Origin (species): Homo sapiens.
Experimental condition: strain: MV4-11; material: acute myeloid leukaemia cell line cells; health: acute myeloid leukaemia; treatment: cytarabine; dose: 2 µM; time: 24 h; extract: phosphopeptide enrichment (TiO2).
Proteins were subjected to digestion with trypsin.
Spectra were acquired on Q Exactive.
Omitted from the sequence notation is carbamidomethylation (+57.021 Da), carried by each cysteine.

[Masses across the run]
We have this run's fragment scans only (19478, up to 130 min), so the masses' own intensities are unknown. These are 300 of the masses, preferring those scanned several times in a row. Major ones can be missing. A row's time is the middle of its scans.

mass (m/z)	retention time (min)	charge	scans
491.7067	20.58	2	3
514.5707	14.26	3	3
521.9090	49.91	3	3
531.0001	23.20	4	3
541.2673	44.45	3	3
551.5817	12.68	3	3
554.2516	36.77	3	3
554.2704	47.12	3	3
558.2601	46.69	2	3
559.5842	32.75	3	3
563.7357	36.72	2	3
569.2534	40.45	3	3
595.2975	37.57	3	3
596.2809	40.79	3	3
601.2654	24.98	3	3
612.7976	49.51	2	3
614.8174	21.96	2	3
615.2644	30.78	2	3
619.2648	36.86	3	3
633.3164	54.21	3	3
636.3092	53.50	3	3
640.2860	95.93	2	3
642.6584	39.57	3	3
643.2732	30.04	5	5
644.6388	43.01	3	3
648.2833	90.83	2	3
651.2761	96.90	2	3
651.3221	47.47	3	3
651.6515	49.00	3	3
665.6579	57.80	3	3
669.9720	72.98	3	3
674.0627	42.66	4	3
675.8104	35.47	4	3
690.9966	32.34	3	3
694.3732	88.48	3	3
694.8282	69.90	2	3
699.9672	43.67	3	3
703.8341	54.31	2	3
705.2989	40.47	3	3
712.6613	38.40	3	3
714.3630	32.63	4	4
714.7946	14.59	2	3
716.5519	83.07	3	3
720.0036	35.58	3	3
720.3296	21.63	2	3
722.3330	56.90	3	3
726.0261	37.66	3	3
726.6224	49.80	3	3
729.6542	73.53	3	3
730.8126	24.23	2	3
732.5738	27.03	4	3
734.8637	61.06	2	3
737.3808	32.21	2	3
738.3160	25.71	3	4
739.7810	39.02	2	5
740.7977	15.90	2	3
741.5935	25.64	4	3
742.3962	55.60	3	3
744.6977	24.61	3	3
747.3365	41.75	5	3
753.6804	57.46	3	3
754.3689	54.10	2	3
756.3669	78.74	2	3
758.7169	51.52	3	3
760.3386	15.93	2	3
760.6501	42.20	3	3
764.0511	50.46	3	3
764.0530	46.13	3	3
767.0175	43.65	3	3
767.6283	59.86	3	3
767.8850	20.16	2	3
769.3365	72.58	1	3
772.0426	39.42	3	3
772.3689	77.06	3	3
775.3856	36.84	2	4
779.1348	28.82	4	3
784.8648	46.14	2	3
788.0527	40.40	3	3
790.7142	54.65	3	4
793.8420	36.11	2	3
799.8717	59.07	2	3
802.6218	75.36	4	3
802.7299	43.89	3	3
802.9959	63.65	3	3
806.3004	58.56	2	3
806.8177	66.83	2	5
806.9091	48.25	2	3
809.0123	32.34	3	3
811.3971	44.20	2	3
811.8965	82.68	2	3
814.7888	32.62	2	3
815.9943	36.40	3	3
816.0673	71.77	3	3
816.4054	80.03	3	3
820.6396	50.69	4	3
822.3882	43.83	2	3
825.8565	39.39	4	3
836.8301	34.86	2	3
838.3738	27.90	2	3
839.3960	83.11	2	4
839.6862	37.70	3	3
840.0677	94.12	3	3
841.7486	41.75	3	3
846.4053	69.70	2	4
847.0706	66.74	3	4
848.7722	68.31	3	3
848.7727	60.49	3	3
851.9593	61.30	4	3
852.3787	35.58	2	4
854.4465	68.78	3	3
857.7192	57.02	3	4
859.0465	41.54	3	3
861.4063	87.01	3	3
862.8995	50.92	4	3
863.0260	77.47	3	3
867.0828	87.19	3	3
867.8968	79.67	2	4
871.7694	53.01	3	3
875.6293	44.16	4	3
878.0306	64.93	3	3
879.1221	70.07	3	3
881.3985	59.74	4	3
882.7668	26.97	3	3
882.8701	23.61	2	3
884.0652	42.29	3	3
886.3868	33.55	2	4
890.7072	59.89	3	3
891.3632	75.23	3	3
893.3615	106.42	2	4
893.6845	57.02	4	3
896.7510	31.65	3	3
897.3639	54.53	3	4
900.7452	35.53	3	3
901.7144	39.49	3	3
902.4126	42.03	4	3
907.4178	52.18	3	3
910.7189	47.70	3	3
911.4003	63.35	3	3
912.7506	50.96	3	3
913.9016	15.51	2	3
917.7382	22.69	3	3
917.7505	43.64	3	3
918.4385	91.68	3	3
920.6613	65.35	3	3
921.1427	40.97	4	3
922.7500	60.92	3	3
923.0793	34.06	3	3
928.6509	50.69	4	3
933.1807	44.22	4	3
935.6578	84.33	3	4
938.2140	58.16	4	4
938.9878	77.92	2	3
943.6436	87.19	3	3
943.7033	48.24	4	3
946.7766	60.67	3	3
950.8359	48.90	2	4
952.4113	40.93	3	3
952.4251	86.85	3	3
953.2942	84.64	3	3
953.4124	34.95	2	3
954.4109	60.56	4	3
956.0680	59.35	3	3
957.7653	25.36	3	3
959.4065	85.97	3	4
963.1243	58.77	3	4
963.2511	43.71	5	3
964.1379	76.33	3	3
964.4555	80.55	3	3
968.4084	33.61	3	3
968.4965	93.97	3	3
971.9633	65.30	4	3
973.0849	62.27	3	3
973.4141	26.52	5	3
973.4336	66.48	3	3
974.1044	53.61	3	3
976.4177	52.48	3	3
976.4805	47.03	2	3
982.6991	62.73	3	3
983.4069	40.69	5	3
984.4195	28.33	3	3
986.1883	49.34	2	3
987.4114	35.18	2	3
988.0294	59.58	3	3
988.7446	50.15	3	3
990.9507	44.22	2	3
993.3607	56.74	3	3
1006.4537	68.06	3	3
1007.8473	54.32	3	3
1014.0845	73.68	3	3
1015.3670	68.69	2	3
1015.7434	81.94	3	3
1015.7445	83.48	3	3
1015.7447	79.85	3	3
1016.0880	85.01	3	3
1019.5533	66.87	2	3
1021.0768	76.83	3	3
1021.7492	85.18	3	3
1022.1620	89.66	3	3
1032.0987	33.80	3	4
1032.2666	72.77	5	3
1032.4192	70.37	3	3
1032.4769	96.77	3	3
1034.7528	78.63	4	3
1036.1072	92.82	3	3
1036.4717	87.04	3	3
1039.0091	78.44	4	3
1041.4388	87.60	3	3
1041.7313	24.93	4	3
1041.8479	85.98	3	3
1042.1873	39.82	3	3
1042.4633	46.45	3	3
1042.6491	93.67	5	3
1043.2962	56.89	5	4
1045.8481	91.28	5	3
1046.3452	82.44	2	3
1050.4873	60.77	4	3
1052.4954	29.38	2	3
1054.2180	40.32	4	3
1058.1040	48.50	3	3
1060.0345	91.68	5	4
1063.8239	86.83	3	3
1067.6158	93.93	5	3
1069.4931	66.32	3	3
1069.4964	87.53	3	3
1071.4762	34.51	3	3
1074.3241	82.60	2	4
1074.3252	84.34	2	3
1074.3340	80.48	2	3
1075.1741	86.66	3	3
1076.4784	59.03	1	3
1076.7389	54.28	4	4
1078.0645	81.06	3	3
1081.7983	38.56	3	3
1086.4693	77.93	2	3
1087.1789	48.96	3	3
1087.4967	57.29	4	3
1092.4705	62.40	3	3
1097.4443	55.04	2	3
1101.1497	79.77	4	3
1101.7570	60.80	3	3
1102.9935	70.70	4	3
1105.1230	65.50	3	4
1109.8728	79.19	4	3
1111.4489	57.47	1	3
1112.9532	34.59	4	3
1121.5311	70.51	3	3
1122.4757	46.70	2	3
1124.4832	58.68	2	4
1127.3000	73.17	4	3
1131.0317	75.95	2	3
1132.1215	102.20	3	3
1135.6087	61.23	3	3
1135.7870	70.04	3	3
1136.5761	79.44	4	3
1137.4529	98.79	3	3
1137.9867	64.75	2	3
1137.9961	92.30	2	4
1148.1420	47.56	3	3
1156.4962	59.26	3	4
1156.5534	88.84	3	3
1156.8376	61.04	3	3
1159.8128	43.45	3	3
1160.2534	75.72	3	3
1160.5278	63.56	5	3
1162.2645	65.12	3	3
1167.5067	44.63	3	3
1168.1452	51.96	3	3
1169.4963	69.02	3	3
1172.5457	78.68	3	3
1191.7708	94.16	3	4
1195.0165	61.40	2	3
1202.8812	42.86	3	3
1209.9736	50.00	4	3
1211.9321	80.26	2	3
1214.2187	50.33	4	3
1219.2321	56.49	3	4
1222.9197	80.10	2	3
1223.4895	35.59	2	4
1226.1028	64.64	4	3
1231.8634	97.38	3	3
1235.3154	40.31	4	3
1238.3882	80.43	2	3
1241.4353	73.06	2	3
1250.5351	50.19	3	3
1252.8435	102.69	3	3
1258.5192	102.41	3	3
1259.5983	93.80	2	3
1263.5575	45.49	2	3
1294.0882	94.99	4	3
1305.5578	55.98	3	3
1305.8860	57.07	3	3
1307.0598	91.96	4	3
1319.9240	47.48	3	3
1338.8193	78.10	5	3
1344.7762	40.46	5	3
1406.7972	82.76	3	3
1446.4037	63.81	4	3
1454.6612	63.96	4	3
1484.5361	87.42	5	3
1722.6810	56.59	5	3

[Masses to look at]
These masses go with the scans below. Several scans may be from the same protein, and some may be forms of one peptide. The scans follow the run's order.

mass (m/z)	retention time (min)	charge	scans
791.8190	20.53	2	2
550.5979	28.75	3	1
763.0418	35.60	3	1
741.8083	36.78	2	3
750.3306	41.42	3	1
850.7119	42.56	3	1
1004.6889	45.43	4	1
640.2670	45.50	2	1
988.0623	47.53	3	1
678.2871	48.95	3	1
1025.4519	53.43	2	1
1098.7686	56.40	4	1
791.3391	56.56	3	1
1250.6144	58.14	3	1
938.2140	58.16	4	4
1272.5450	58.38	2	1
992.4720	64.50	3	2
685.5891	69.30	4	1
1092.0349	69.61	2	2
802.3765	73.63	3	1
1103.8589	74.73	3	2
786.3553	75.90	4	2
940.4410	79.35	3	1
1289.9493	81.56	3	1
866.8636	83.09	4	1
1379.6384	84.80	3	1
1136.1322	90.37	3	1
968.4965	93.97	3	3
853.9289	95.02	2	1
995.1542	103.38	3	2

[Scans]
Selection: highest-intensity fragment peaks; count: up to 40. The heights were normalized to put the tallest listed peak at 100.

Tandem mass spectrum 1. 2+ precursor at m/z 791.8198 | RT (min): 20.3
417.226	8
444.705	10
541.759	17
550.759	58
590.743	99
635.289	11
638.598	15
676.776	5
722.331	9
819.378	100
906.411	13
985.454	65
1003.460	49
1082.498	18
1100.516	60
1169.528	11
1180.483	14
Ions assigned: y3 417.23; y5 635.29; y6 722.33; y7 819.38; y8 906.41; y9 1003.46; y10 1100.52; y10^2 550.76; y8-H2O^2 444.71; y9-H2O 985.45; y10-H2O 1082.50; y10-H2O^2 541.76; y11-H3PO4 1169.53
Candidate sequences:
1. NSNS(+79.97)PPSPSSMNQR (prob. 0.80)
2. NSNSPPS(+79.97)PSSMNQR (prob. 0.10)
3. NS(+79.97)NSPPSPSSMNQR (prob. 0.10)
These differ only in where the modification sits.
Protein: Interferon regulatory factor 2-binding protein 2 (IRF2BP2, Q7Z5L9)

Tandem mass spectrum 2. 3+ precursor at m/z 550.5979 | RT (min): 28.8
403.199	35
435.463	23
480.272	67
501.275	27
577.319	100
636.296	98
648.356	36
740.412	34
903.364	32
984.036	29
Ions assigned: y4 480.27; y5 577.32; y6 648.36; b7 903.36; b7-H3PO4^2 403.20
Candidate sequences:
1. (-17.03)-QERLS(+79.97)PEVAPPAHR (prob. 0.90)
Protein: Smad nuclear-interacting protein 1 (SNIP1, Q8TAD8)

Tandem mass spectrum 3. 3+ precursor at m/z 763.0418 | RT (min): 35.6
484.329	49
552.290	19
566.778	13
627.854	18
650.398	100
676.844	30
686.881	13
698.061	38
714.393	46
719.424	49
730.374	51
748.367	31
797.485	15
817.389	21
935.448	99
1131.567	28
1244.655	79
Ions assigned: y4 484.33; y6 748.37; y11^2 676.84; b8 935.45; b10 1131.57; b11 1244.66; b12^2 686.88; y6-H3PO4 650.40; y7-H3PO4 817.39; y11-H3PO4^2 627.85; parent-H3PO4^3 730.37
Candidate sequences:
1. (-17.03)-QEEKPKPDPVLKS(+79.97)PS(+79.97)PVLR (prob. 0.90)
Protein: Eukaryotic translation initiation factor 4 gamma 3 (EIF4G3, O43432)

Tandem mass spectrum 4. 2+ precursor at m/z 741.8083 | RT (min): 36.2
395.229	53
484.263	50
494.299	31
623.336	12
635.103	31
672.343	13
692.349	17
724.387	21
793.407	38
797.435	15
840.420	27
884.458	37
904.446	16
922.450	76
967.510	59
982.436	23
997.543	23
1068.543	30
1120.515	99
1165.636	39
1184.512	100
Ions assigned: y3 395.23; y4 494.30; y5 623.34; y6 724.39; y7-H3PO4 793.41; y8-H3PO4 922.45; y10-H3PO4 1184.51
Candidate sequences:
1. TVDM(+15.99)ES(+79.97)TEVFTK (prob. 0.95)
Protein: Alpha-S2-casein (CSN1S2, P02663, Bos taurus), a common contaminant

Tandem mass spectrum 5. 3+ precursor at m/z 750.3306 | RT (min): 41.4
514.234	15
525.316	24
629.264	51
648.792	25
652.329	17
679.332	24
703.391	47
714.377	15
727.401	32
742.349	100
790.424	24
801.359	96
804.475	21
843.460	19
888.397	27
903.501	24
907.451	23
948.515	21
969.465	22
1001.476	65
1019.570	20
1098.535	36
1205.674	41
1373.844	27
Ions assigned: y4 514.23; y5 629.26; y6 742.35; y8 969.47; y9 1098.54; b13-H2O^2 801.36
Candidate sequences:
1. S(+79.97)KSLCHDEIENLLDSDHR via the M+1 peak (prob. 0.50)
2. SKS(+79.97)LCHDEIENLLDSDHR via the M+1 peak (prob. 0.35)
These differ only in where the modification sits.
Protein: M-phase inducer phosphatase 2 (CDC25B, P30305)

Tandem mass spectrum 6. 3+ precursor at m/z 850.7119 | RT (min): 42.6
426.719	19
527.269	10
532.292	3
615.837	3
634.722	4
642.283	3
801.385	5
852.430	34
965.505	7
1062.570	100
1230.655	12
Ions assigned: y4 527.27; y7 852.43; y7^2 426.72; y8 965.51; y9 1062.57; y11 1230.66; y11^2 615.84
Candidate sequences:
1. STLQDSDEYS(+79.97)NPAPLPLDQHSR (prob. 0.25)
2. S(+79.97)TLQDSDEYSNPAPLPLDQHSR (prob. 0.20)
3. STLQDS(+79.97)DEYSNPAPLPLDQHSR (prob. 0.20)
4. ST(+79.97)LQDSDEYSNPAPLPLDQHSR (prob. 0.10)
These differ only in where the modification sits.
Protein: Leupaxin (LPXN, O60711), if the peptide is right

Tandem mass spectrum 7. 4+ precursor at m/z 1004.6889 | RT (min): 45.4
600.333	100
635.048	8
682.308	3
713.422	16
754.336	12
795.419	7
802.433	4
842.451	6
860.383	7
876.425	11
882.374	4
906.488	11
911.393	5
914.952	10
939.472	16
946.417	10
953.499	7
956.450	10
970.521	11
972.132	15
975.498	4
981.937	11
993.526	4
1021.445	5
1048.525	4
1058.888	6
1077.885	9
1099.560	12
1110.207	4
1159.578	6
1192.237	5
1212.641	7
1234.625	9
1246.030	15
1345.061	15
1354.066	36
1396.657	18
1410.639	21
Ions assigned: y5 600.33; y6 713.42; y7 842.45; y8 970.52; y9 1099.56; y10 1212.64; y8-NH3 953.50; y15-NH3^2 911.39; b23-NH3^2 1246.03
Candidate sequences:
1. LKNGFPHPEPDCNPSEAASEESNS(+79.97)EIEQEIPVEQK (prob. 0.15)
2. LKNGFPHPEPDCNPSEAAS(+79.97)EESNSEIEQEIPVEQK (prob. 0.15)
3. LKNGFPHPEPDCNPSEAASEES(+79.97)NSEIEQEIPVEQK (prob. 0.15)
4. LKNGFPHPEPDCNPS(+79.97)EAASEESNSEIEQEIPVEQK (prob. 0.15)
These differ only in where the modification sits.
Protein: Nucleolar RNA helicase 2 (DDX21, Q9NR30), if the peptide is right

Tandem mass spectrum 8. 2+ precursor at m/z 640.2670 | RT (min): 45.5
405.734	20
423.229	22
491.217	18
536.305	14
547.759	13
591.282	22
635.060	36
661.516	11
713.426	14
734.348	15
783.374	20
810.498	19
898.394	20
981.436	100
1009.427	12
Ions assigned: y3 423.23; y4 536.31; y6 783.37; y7 898.39; y8-H3PO4 981.44; y8-H3PO4^2 491.22; y9-H3PO4^2 547.76; parent-H3PO4^2 591.28
Candidate sequences:
1. SLT(+79.97)DSCLFEK (prob. 0.95)
Protein: A-kinase anchor protein 11 (AKAP11, Q9UKA4)

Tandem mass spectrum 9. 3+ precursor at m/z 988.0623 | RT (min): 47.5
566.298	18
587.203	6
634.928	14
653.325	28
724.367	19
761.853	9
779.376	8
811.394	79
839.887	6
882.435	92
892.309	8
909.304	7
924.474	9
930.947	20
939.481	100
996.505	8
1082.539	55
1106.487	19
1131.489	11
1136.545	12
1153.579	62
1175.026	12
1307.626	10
Ions assigned: y6 566.30; y7 653.33; y8 724.37; y9 811.39; y10 882.44; y12 1082.54; y13 1153.58; y13-NH3 1136.55; y23-NH3^2 1131.49
Candidate sequences:
1. DSQDAS(+79.97)AEQSDHDDEVASLASASGGFGTK (prob. 0.35)
2. DSQDASAEQS(+79.97)DHDDEVASLASASGGFGTK (prob. 0.30)
3. DS(+79.97)QDASAEQSDHDDEVASLASASGGFGTK (prob. 0.25)
These differ only in where the modification sits.
Protein: Enhancer of mRNA-decapping protein 4 (EDC4, Q6P2E9)

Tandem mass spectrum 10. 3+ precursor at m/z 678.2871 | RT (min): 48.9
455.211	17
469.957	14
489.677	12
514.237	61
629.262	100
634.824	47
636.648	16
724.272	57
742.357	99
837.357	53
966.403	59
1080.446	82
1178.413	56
Ions assigned: y4 514.24; y5 629.26; y6 742.36; b9 1178.41; b6-H3PO4 724.27; b7-H3PO4 837.36; b8-H3PO4 966.40; b9-H3PO4 1080.45
Candidate sequences:
1. S(+79.97)LCHDEIENLLDSDHR (prob. 0.90)
Protein: M-phase inducer phosphatase 2 (CDC25B, P30305)

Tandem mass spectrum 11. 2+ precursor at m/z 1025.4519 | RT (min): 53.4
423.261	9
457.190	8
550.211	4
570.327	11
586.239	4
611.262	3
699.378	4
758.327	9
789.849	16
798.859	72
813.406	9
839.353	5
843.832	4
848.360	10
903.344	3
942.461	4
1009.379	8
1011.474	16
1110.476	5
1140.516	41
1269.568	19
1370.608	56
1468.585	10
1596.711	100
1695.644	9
Ions assigned: y3 423.26; y4 570.33; y5 699.38; y6 813.41; y7 942.46; y11 1468.59; y8-H3PO4 1011.47; y9-H3PO4 1140.52; y10-H3PO4 1269.57; y11-H3PO4 1370.61; y13-H3PO4 1596.71; y13-H3PO4^2 798.86; y14-H2O^2 903.34; internal-EPET 457.19; internal-PETEE 586.24
Candidate sequences:
1. ILEPETEES(+79.97)ENEFYIK (prob. 0.99)
Protein: Mis18-binding protein 1 (MIS18BP1, Q6P0N0)

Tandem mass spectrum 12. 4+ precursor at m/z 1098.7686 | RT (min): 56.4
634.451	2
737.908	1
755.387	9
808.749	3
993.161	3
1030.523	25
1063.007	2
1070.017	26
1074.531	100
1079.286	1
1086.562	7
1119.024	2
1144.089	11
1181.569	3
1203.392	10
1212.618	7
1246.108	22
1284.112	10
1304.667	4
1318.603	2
Ions assigned: y7 755.39; y18^2 1070.02; b10 1074.53; b12 1318.60; b21-NH3^2 1119.02
Candidate sequences:
1. TGSSLLKEEEEDGQEGSIHNLPLVTS(+79.97)QRPFYDGPMPTPR (prob. 0.20)
2. TGSSLLKEEEEDGQEGSIHNLPLVTSQRPFY(+79.97)DGPMPTPR (prob. 0.20)
3. TGSSLLKEEEEDGQEGSIHNLPLVT(+79.97)SQRPFYDGPMPTPR (prob. 0.10)
4. TGSSLLKEEEEDGQEGS(+79.97)IHNLPLVTSQRPFYDGPMPTPR (prob. 0.05)
These differ only in where the modification sits.
Protein: WD repeat and HMG-box DNA-binding protein 1 (WDHD1, O75717), if the peptide is right

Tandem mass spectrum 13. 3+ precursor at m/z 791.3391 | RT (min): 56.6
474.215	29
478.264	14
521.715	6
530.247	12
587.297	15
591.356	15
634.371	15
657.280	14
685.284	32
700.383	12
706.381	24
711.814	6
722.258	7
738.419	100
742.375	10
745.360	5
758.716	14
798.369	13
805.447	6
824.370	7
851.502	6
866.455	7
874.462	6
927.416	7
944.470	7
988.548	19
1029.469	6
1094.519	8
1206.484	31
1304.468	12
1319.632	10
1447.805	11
Ions assigned: y4 478.26; y5 591.36; y6 706.38; y7 805.45; b5 685.28; b6 798.37; b7 927.42; b8^2 521.72; y8-H3PO4 874.46; y11-NH3^2 657.28; b4-H3PO4 474.22; b5-H3PO4 587.30; b6-H3PO4 700.38; b8-H3PO4 944.47; b9-H3PO4^2 530.25
Candidate sequences:
1. (-17.03)-QRS(+79.97)HILEDDENS(+79.97)VDISMLK (prob. 0.90)
Protein: WD repeat and HMG-box DNA-binding protein 1 (WDHD1, O75717)

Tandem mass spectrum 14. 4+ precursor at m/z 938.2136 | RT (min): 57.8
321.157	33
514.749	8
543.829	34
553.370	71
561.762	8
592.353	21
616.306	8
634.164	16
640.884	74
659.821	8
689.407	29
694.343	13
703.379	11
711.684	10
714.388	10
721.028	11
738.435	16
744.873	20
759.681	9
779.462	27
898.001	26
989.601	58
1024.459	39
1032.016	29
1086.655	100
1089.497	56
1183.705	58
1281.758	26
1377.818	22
Ions assigned: y5 553.37; y7 779.46; y9 989.60; y10 1086.66; y10^2 543.83; y11 1183.71; y11^2 592.35; y12^2 640.88; y13 1377.82; y13^2 689.41; b12^2 659.82; b14^2 744.87; y18-H3PO4^2 898.00; b21-H3PO4^2 1089.50
Candidate sequences:
1. KPSKYPLCSADAAVSTT(+79.97)PPGS(+79.97)PPPPPPLPEPPVLK (prob. 0.50)
2. KPSKYPLCSADAAVS(+79.97)TTPPGS(+79.97)PPPPPPLPEPPVLK (prob. 0.15)
3. KPSKYPLCSADAAVST(+79.97)TPPGS(+79.97)PPPPPPLPEPPVLK (prob. 0.10)
These differ only in where the modification sits.
Protein: Death-inducer obliterator 1 (DIDO1, Q9BTC0), if the peptide is right

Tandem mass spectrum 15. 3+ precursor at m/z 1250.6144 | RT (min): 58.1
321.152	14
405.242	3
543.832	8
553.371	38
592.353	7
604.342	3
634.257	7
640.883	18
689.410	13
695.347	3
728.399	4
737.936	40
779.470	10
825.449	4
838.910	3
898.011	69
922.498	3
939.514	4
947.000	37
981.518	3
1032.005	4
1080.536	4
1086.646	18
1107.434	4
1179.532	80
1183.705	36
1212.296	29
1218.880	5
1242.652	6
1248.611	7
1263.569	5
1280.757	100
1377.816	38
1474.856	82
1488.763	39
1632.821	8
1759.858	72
Ions assigned: y5 553.37; y7 779.47; y10 1086.65; y10^2 543.83; y11 1183.71; y11^2 592.35; y12 1280.76; y12^2 640.88; y13 1377.82; y13^2 689.41; y14 1474.86; y14^2 737.94; y18^2 947.00; b5 604.34; b13^2 695.35; b14 1488.76; b16^2 838.91; y18-H3PO4^2 898.01; b17-H3PO4 1759.86
Candidate sequences:
1. KPSKYPLCSADAAVSTT(+79.97)PPGS(+79.97)PPPPPPLPEPPVLK (prob. 0.50)
2. KPSKYPLCSADAAVS(+79.97)TTPPGS(+79.97)PPPPPPLPEPPVLK (prob. 0.25)
3. KPSKYPLCSADAAVST(+79.97)TPPGS(+79.97)PPPPPPLPEPPVLK (prob. 0.10)
These differ only in where the modification sits.
Protein: Death-inducer obliterator 1 (DIDO1, Q9BTC0)

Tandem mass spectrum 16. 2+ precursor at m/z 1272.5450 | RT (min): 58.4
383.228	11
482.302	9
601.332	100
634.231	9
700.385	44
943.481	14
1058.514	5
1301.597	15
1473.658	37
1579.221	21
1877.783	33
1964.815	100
Ions assigned: y5 601.33; y8 943.48; y9 1058.51; y11 1301.60; y13 1473.66; y17 1877.78; y18 1964.82; b4-H3PO4 383.23; b5-H3PO4 482.30
Candidate sequences:
1. S(+79.97)LLSVSSGMEGDNEDNEVPEVTR (prob. 0.50)
2. SLLS(+79.97)VSSGMEGDNEDNEVPEVTR (prob. 0.40)
These differ only in where the modification sits.
Protein: Phosphoinositide 3-kinase adapter protein 1 (PIK3AP1, Q6ZUJ8)

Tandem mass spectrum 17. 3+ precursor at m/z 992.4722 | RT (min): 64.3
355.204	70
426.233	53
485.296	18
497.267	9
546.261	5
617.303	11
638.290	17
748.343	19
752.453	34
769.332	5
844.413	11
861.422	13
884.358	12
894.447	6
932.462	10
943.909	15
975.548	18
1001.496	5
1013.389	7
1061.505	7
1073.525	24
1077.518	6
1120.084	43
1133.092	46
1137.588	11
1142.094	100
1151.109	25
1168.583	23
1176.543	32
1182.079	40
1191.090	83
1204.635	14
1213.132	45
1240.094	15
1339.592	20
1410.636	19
Ions assigned: y4 485.30; y7 752.45; y10 1073.53; y12 1339.59; y25^2 1240.09; b4 355.20; b5 426.23; b6 497.27; y10-H3PO4 975.55; y25-H3PO4^2 1191.09
Candidate sequences:
1. (+42.01)-AAAVAAPLAAGGEEAAATTS(+79.97)VPGS(+79.97)PGLPGRR (prob. 0.40)
2. (+42.01)-AAAVAAPLAAGGEEAAATT(+79.97)SVPGS(+79.97)PGLPGRR (prob. 0.10)
3. (+42.01)-AAAVAAPLAAGGEEAAAT(+79.97)TSVPGS(+79.97)PGLPGRR (prob. 0.10)
These differ only in where the modification sits.
Protein: Leucine-rich repeat and calponin homology domain-containing protein 4 (LRCH4, O75427), if the peptide is right

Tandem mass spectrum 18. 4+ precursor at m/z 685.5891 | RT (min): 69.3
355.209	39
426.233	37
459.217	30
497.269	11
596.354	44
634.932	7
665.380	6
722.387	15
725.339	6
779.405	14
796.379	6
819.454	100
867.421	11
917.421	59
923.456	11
Ions assigned: y6 596.35; y9 917.42; y9^2 459.22; b5 426.23; b6 497.27; y7-H3PO4 665.38; y8-H3PO4 722.39; y9-H3PO4 819.45
Candidate sequences:
1. (+42.01)-AAAVAAPLAAGGEEAAATTSVPGS(+79.97)PGLPGR (prob. 0.60)
Protein: Leucine-rich repeat and calponin homology domain-containing protein 4 (LRCH4, O75427), if the peptide is right

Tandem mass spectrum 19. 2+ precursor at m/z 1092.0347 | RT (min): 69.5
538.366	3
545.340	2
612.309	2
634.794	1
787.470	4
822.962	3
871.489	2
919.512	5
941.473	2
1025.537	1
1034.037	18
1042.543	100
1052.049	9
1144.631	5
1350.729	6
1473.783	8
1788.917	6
Ions assigned: y5 545.34; y7 787.47; y10 1144.63; y13 1473.78; y16 1788.92; b6-H3PO4 612.31; b9-H3PO4 941.47
Candidate sequences:
1. RAS(+79.97)LSDLTDLEDIEGLTVR (prob. 0.75)
2. RASLS(+79.97)DLTDLEDIEGLTVR (prob. 0.15)
These differ only in where the modification sits.
Protein: E3 ubiquitin-protein ligase rififylin (RFFL, Q8WZ73)

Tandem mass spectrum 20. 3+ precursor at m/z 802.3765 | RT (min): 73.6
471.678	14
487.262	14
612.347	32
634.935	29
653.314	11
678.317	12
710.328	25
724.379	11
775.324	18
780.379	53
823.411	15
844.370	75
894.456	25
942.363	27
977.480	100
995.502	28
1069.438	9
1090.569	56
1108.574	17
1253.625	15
Ions assigned: y5 678.32; y7 942.36; y7^2 471.68; b6 653.31; b7 710.33; b8 823.41; b9 894.46; b10 995.50; b11 1108.57; y7-H3PO4 844.37; b10-H2O 977.48; b11-H2O 1090.57
Candidate sequences:
1. (-17.03)-QGAIYHGLATLLNQPS(+79.97)PM(+15.99)MQR (prob. 0.55)
2. (-17.03)-QGAIYHGLATLLNQPS(+79.97)PMM(+15.99)QR (prob. 0.35)
These differ only in where the modification sits.
Protein: Afadin (AFDN, P55196)

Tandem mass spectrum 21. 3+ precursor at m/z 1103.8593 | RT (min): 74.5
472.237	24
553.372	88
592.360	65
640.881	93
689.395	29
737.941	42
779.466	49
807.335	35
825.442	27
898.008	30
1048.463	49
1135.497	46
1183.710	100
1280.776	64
Ions assigned: y5 553.37; y7 779.47; y11 1183.71; y11^2 592.36; y12 1280.78; y12^2 640.88; y14^2 737.94; b7 807.34; b10 1048.46; b11 1135.50; y18-H3PO4^2 898.01
Candidate sequences:
1. YPLCSADAAVSTT(+79.97)PPGS(+79.97)PPPPPPLPEPPVLK (prob. 0.55)
2. YPLCSADAAVS(+79.97)TTPPGS(+79.97)PPPPPPLPEPPVLK (prob. 0.15)
3. YPLCSADAAVST(+79.97)TPPGS(+79.97)PPPPPPLPEPPVLK (prob. 0.15)
These differ only in where the modification sits.
Protein: Death-inducer obliterator 1 (DIDO1, Q9BTC0)

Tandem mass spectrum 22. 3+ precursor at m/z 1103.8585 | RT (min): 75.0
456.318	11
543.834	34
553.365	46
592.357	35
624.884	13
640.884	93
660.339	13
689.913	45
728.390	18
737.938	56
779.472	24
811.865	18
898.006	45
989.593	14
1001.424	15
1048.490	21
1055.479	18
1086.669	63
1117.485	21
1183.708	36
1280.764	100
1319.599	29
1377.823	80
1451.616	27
Ions assigned: y4 456.32; y5 553.37; y7 779.47; y9 989.59; y10 1086.67; y10^2 543.83; y11 1183.71; y11^2 592.36; y12 1280.76; y12^2 640.88; y13 1377.82; y14^2 737.94; b10 1048.49; y18-H3PO4^2 898.01; b11-H2O 1117.49; b13-H3PO4 1319.60
Candidate sequences:
1. YPLCSADAAVSTT(+79.97)PPGS(+79.97)PPPPPPLPEPPVLK (prob. 0.40)
2. YPLCSADAAVS(+79.97)TTPPGS(+79.97)PPPPPPLPEPPVLK (prob. 0.25)
3. YPLCSADAAVST(+79.97)TPPGS(+79.97)PPPPPPLPEPPVLK (prob. 0.15)
4. YPLCS(+79.97)ADAAVSTTPPGS(+79.97)PPPPPPLPEPPVLK (prob. 0.10)
These differ only in where the modification sits.
Protein: Death-inducer obliterator 1 (DIDO1, Q9BTC0)

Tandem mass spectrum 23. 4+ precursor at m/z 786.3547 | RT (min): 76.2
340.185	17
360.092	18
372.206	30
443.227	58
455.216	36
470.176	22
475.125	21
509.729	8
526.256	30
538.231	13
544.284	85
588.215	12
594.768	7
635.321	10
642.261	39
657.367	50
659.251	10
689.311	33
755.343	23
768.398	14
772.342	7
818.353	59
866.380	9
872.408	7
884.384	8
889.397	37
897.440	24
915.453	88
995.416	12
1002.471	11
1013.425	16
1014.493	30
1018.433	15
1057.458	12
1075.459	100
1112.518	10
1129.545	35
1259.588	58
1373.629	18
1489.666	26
Ions assigned: y3 470.18; y5 642.26; y6 755.34; y7 884.38; y8 1013.43; y9 1112.52; b9 1002.47; b12 1259.59; y3-H3PO4 372.21; y5-H3PO4 544.28; y6-H3PO4 657.37; y7-H2O 866.38; y8-H3PO4 915.45; y8-H2O 995.42; y10-H3PO4 1129.55; y12-H3PO4 1373.63; internal-IPE 340.19; internal-PELD 455.22; internal-PELDAY 689.31
Candidate sequences:
1. AIPELDAYEAEGLALDDEDVEELTAS(+79.97)QR (prob. 0.90)
Protein: DNA replication licensing factor MCM2 (MCM2, P49736)

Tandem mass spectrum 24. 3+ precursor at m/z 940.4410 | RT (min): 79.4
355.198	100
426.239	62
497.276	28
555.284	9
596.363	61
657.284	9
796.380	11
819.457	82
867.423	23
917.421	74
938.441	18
Ions assigned: y6 596.36; y9 917.42; b4 355.20; b5 426.24; b6 497.28; y9-H3PO4 819.46
Candidate sequences:
1. (+42.01)-AAAVAAPLAAGGEEAAATTS(+79.97)VPGS(+79.97)PGLPGR (prob. 0.20)
2. (+42.01)-AAAVAAPLAAGGEEAAATT(+79.97)SVPGS(+79.97)PGLPGR (prob. 0.20)
3. (+42.01)-AAAVAAPLAAGGEEAAAT(+79.97)TSVPGS(+79.97)PGLPGR (prob. 0.20)
These differ only in where the modification sits.
Protein: Leucine-rich repeat and calponin homology domain-containing protein 4 (LRCH4, O75427), if the peptide is right

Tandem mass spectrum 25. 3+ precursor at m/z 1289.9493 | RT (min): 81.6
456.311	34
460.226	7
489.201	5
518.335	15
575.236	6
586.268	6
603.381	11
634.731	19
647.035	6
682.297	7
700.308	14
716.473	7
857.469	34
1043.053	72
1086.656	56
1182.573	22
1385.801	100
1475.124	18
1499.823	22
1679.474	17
Ions assigned: y4 456.31; y5 603.38; y6 716.47; y10 1086.66; y13 1385.80; y14 1499.82; y19^2 1043.05; b26-NH3^2 1475.12; internal-PNMDKN 700.31
Candidate sequences:
1. LLPSFQDS(+79.97)EDDDDILPNMDKNPTTPSSVIFPLVK (prob. 0.30)
2. LLPS(+79.97)FQDSEDDDDILPNMDKNPTTPSSVIFPLVK (prob. 0.30)
These differ only in where the modification sits.
Protein: Mis18-binding protein 1 (MIS18BP1, Q6P0N0), if the peptide is right

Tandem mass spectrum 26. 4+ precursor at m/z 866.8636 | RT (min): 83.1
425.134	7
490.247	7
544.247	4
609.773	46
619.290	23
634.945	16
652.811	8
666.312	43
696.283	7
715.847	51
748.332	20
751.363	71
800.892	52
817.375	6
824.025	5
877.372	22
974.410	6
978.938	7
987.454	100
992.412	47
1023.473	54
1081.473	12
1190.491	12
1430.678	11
Ions assigned: no assignments
Candidate sequences: unassigned

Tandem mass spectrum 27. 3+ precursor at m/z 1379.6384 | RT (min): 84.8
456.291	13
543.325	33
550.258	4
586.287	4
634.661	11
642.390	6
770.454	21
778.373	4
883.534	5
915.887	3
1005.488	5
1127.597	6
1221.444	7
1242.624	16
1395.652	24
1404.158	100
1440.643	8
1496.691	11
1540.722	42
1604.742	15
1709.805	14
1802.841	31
Ions assigned: y4 456.29; y5 543.33; y6 642.39; y8 770.45; y9 883.53; y11 1127.60; y12 1242.62; y15-H3PO4 1540.72; y17-H3PO4 1802.84; y26-H3PO4^2 1404.16; b7-H2O 586.29; internal-PSLHD 550.26
Candidate sequences:
1. AGSSSLTQVTDLAPSLHDLDNIFDNS(+79.97)DDDELGAVSPALR via the M+1 peak (prob. 0.75)
2. AGSSSLTQVTDLAPS(+79.97)LHDLDNIFDNSDDDELGAVSPALR via the M+1 peak (prob. 0.15)
These differ only in where the modification sits.
Protein: Mediator of RNA polymerase II transcription subunit 13-like (MED13L, Q71F56)

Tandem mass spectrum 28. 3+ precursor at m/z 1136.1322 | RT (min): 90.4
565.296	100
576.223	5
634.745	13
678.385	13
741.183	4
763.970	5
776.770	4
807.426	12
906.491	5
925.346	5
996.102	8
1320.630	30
Ions assigned: y5 565.30; y6 678.39; y7 807.43; y8 906.49; y12 1320.63
Candidate sequences:
1. DYNDLFDGDDMS(+79.97)NAGDFLNDNAVEIPSFSK via the M+1 peak (prob. 0.30)
2. DY(+79.97)NDLFDGDDMSNAGDFLNDNAVEIPSFSK via the M+1 peak (prob. 0.25)
These differ only in where the modification sits.
Protein: WD repeat and HMG-box DNA-binding protein 1 (WDHD1, O75717), if the peptide is right

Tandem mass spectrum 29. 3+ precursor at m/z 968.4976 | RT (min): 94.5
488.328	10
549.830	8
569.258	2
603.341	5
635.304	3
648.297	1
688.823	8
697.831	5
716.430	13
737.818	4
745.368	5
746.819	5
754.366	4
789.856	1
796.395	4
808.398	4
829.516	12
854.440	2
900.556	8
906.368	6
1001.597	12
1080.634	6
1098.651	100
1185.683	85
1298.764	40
Ions assigned: y5 603.34; y6 716.43; y7 829.52; y8 900.56; y9 1001.60; y10 1098.65; y10^2 549.83; y11 1185.68; y12 1298.76; b8 906.37; b14^2 746.82; y10-H2O 1080.63; b8-H3PO4 808.40; b14-H3PO4^2 697.83; b14-H2O^2 737.82; b15-H3PO4^2 754.37; b17-H3PO4^2 854.44
Candidate sequences:
1. VEEAS(+79.97)PGRPSSVDTLLSPTALIDSILR (prob. 0.90)
Protein: Heat shock factor protein 1 (HSF1, Q00613)

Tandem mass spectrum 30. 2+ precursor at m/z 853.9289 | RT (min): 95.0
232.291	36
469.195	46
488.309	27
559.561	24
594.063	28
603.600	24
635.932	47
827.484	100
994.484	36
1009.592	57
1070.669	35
Ions assigned: y4 488.31; y7 827.48; y8 994.48; y9-H3PO4 1009.59; b4-H2O 469.20
Candidate sequences:
1. ELEDLLS(+79.97)PLEELVK (prob. 0.90)
Protein: Nuclear pore glycoprotein p62 (NUP62, P37198)

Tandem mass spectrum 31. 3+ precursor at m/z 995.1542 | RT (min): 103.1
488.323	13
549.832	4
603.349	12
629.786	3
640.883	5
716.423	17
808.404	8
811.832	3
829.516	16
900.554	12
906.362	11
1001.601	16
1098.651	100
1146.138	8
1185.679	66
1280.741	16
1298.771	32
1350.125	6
Ions assigned: y4 488.32; y5 603.35; y6 716.42; y7 829.52; y8 900.55; y9 1001.60; y10 1098.65; y10^2 549.83; y11 1185.68; y12 1298.77; b8 906.36; y12-H2O 1280.74; y12-H2O^2 640.88; b8-H3PO4 808.40; b12-H3PO4^2 629.79
Candidate sequences:
1. VEEAS(+79.97)PGRPS(+79.97)SVDTLLSPTALIDSILR (prob. 0.40)
2. VEEAS(+79.97)PGRPSS(+79.97)VDTLLSPTALIDSILR (prob. 0.35)
3. VEEAS(+79.97)PGRPSSVDT(+79.97)LLSPTALIDSILR (prob. 0.10)
These differ only in where the modification sits.
Protein: Heat shock factor protein 1 (HSF1, Q00613)

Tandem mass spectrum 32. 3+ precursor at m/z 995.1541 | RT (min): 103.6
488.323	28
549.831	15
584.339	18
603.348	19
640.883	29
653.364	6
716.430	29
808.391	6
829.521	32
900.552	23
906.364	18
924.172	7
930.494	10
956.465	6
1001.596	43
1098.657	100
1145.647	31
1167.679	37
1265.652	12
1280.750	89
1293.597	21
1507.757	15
Relative to scan 29, the neutral mass is about 79.97 Da heavier. Recurring here: that scan's b8, y5, y6, y7, y8, y9, y10 and y10^2. Moved by the same mass: that scan's y11 to 1265.65.
Ions assigned: y4 488.32; y5 603.35; y6 716.43; y7 829.52; y8 900.55; y9 1001.60; y10 1098.66; y10^2 549.83; y11 1265.65; b8 906.36; y11-H3PO4 1167.68; y11-H3PO4^2 584.34; y12-H3PO4 1280.75; y12-H3PO4^2 640.88; y22-H3PO4^2 1145.65; b8-H3PO4 808.39; b13-H3PO4 1293.60; b15-H3PO4 1507.76
Candidate sequences:
1. VEEAS(+79.97)PGRPSSVDTLLS(+79.97)PTALIDSILR (prob. 0.90)
Protein: Heat shock factor protein 1 (HSF1, Q00613)

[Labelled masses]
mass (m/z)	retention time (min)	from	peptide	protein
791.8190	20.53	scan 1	NSNS(+79.97)PPSPSSMNQR (site uncertain)	IRF2BP2
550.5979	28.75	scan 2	(-17.03)-QERLS(+79.97)PEVAPPAHR	SNIP1
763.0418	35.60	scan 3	(-17.03)-QEEKPKPDPVLKS(+79.97)PS(+79.97)PVLR	EIF4G3
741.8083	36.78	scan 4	TVDM(+15.99)ES(+79.97)TEVFTK	CSN1S2 of Bos taurus, a contaminant
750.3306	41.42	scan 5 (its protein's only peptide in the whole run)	S(+79.97)KSLCHDEIENLLDSDHR via the M+1 peak (site uncertain)	CDC25B (rests on one peptide)
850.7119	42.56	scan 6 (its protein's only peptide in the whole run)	STLQDSDEYS(+79.97)NPAPLPLDQHSR (only a guess)	LPXN, if the peptide is right (rests on one peptide)
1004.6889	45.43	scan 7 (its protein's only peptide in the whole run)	LKNGFPHPEPDCNPSEAASEESNS(+79.97)EIEQEIPVEQK (only a guess)	DDX21, if the peptide is right (rests on one peptide)
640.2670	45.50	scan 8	SLT(+79.97)DSCLFEK	AKAP11
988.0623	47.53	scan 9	DSQDAS(+79.97)AEQSDHDDEVASLASASGGFGTK (site uncertain)	EDC4
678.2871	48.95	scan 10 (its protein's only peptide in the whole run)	S(+79.97)LCHDEIENLLDSDHR	CDC25B (rests on one peptide)
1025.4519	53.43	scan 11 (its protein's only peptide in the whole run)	ILEPETEES(+79.97)ENEFYIK	MIS18BP1 (rests on one peptide)
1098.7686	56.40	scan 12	TGSSLLKEEEEDGQEGSIHNLPLVTS(+79.97)QRPFYDGPMPTPR (only a guess)	WDHD1, if the peptide is right
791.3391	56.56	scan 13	(-17.03)-QRS(+79.97)HILEDDENS(+79.97)VDISMLK	WDHD1
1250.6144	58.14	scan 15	KPSKYPLCSADAAVSTT(+79.97)PPGS(+79.97)PPPPPPLPEPPVLK (site uncertain)	DIDO1
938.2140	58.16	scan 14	KPSKYPLCSADAAVSTT(+79.97)PPGS(+79.97)PPPPPPLPEPPVLK (uncertain)	DIDO1, if the peptide is right
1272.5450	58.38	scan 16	S(+79.97)LLSVSSGMEGDNEDNEVPEVTR (site uncertain)	PIK3AP1
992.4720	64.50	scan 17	(+42.01)-AAAVAAPLAAGGEEAAATTS(+79.97)VPGS(+79.97)PGLPGRR (only a guess)	LRCH4, if the peptide is right
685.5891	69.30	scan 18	(+42.01)-AAAVAAPLAAGGEEAAATTSVPGS(+79.97)PGLPGR (uncertain)	LRCH4, if the peptide is right
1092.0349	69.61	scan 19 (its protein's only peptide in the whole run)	RAS(+79.97)LSDLTDLEDIEGLTVR (site uncertain)	RFFL (rests on one peptide)
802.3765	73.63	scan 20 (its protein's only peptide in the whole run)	(-17.03)-QGAIYHGLATLLNQPS(+79.97)PM(+15.99)MQR (site uncertain)	AFDN (rests on one peptide)
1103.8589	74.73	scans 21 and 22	YPLCSADAAVSTT(+79.97)PPGS(+79.97)PPPPPPLPEPPVLK (site uncertain)	DIDO1
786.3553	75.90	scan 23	AIPELDAYEAEGLALDDEDVEELTAS(+79.97)QR	MCM2
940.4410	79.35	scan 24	(+42.01)-AAAVAAPLAAGGEEAAATTS(+79.97)VPGS(+79.97)PGLPGR (only a guess)	LRCH4, if the peptide is right
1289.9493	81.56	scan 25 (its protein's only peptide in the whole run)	LLPSFQDS(+79.97)EDDDDILPNMDKNPTTPSSVIFPLVK (only a guess)	MIS18BP1, if the peptide is right (rests on one peptide)
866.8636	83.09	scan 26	unknown	-
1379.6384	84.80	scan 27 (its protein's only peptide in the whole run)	AGSSSLTQVTDLAPSLHDLDNIFDNS(+79.97)DDDELGAVSPALR via the M+1 peak (site uncertain)	MED13L (rests on one peptide)
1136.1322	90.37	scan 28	DYNDLFDGDDMS(+79.97)NAGDFLNDNAVEIPSFSK via the M+1 peak (only a guess)	WDHD1, if the peptide is right
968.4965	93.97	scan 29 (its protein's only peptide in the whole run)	VEEAS(+79.97)PGRPSSVDTLLSPTALIDSILR	HSF1 (rests on one peptide)
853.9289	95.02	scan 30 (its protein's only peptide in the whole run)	ELEDLLS(+79.97)PLEELVK	NUP62 (rests on one peptide)
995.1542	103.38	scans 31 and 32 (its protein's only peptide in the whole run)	VEEAS(+79.97)PGRPSSVDTLLS(+79.97)PTALIDSILR	HSF1 (rests on one peptide)

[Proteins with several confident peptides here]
- Scans 5 and 10: 2 peptides of M-phase inducer phosphatase 2 (CDC25B, P30305). These scans cover residues 373-390 of its 580 residues.
- Scans 15, 21 and 22: 2 peptides of Death-inducer obliterator 1 (DIDO1, Q9BTC0). These scans cover residues 1240-1274 of its 2240 residues. Scan 14 may belong here too.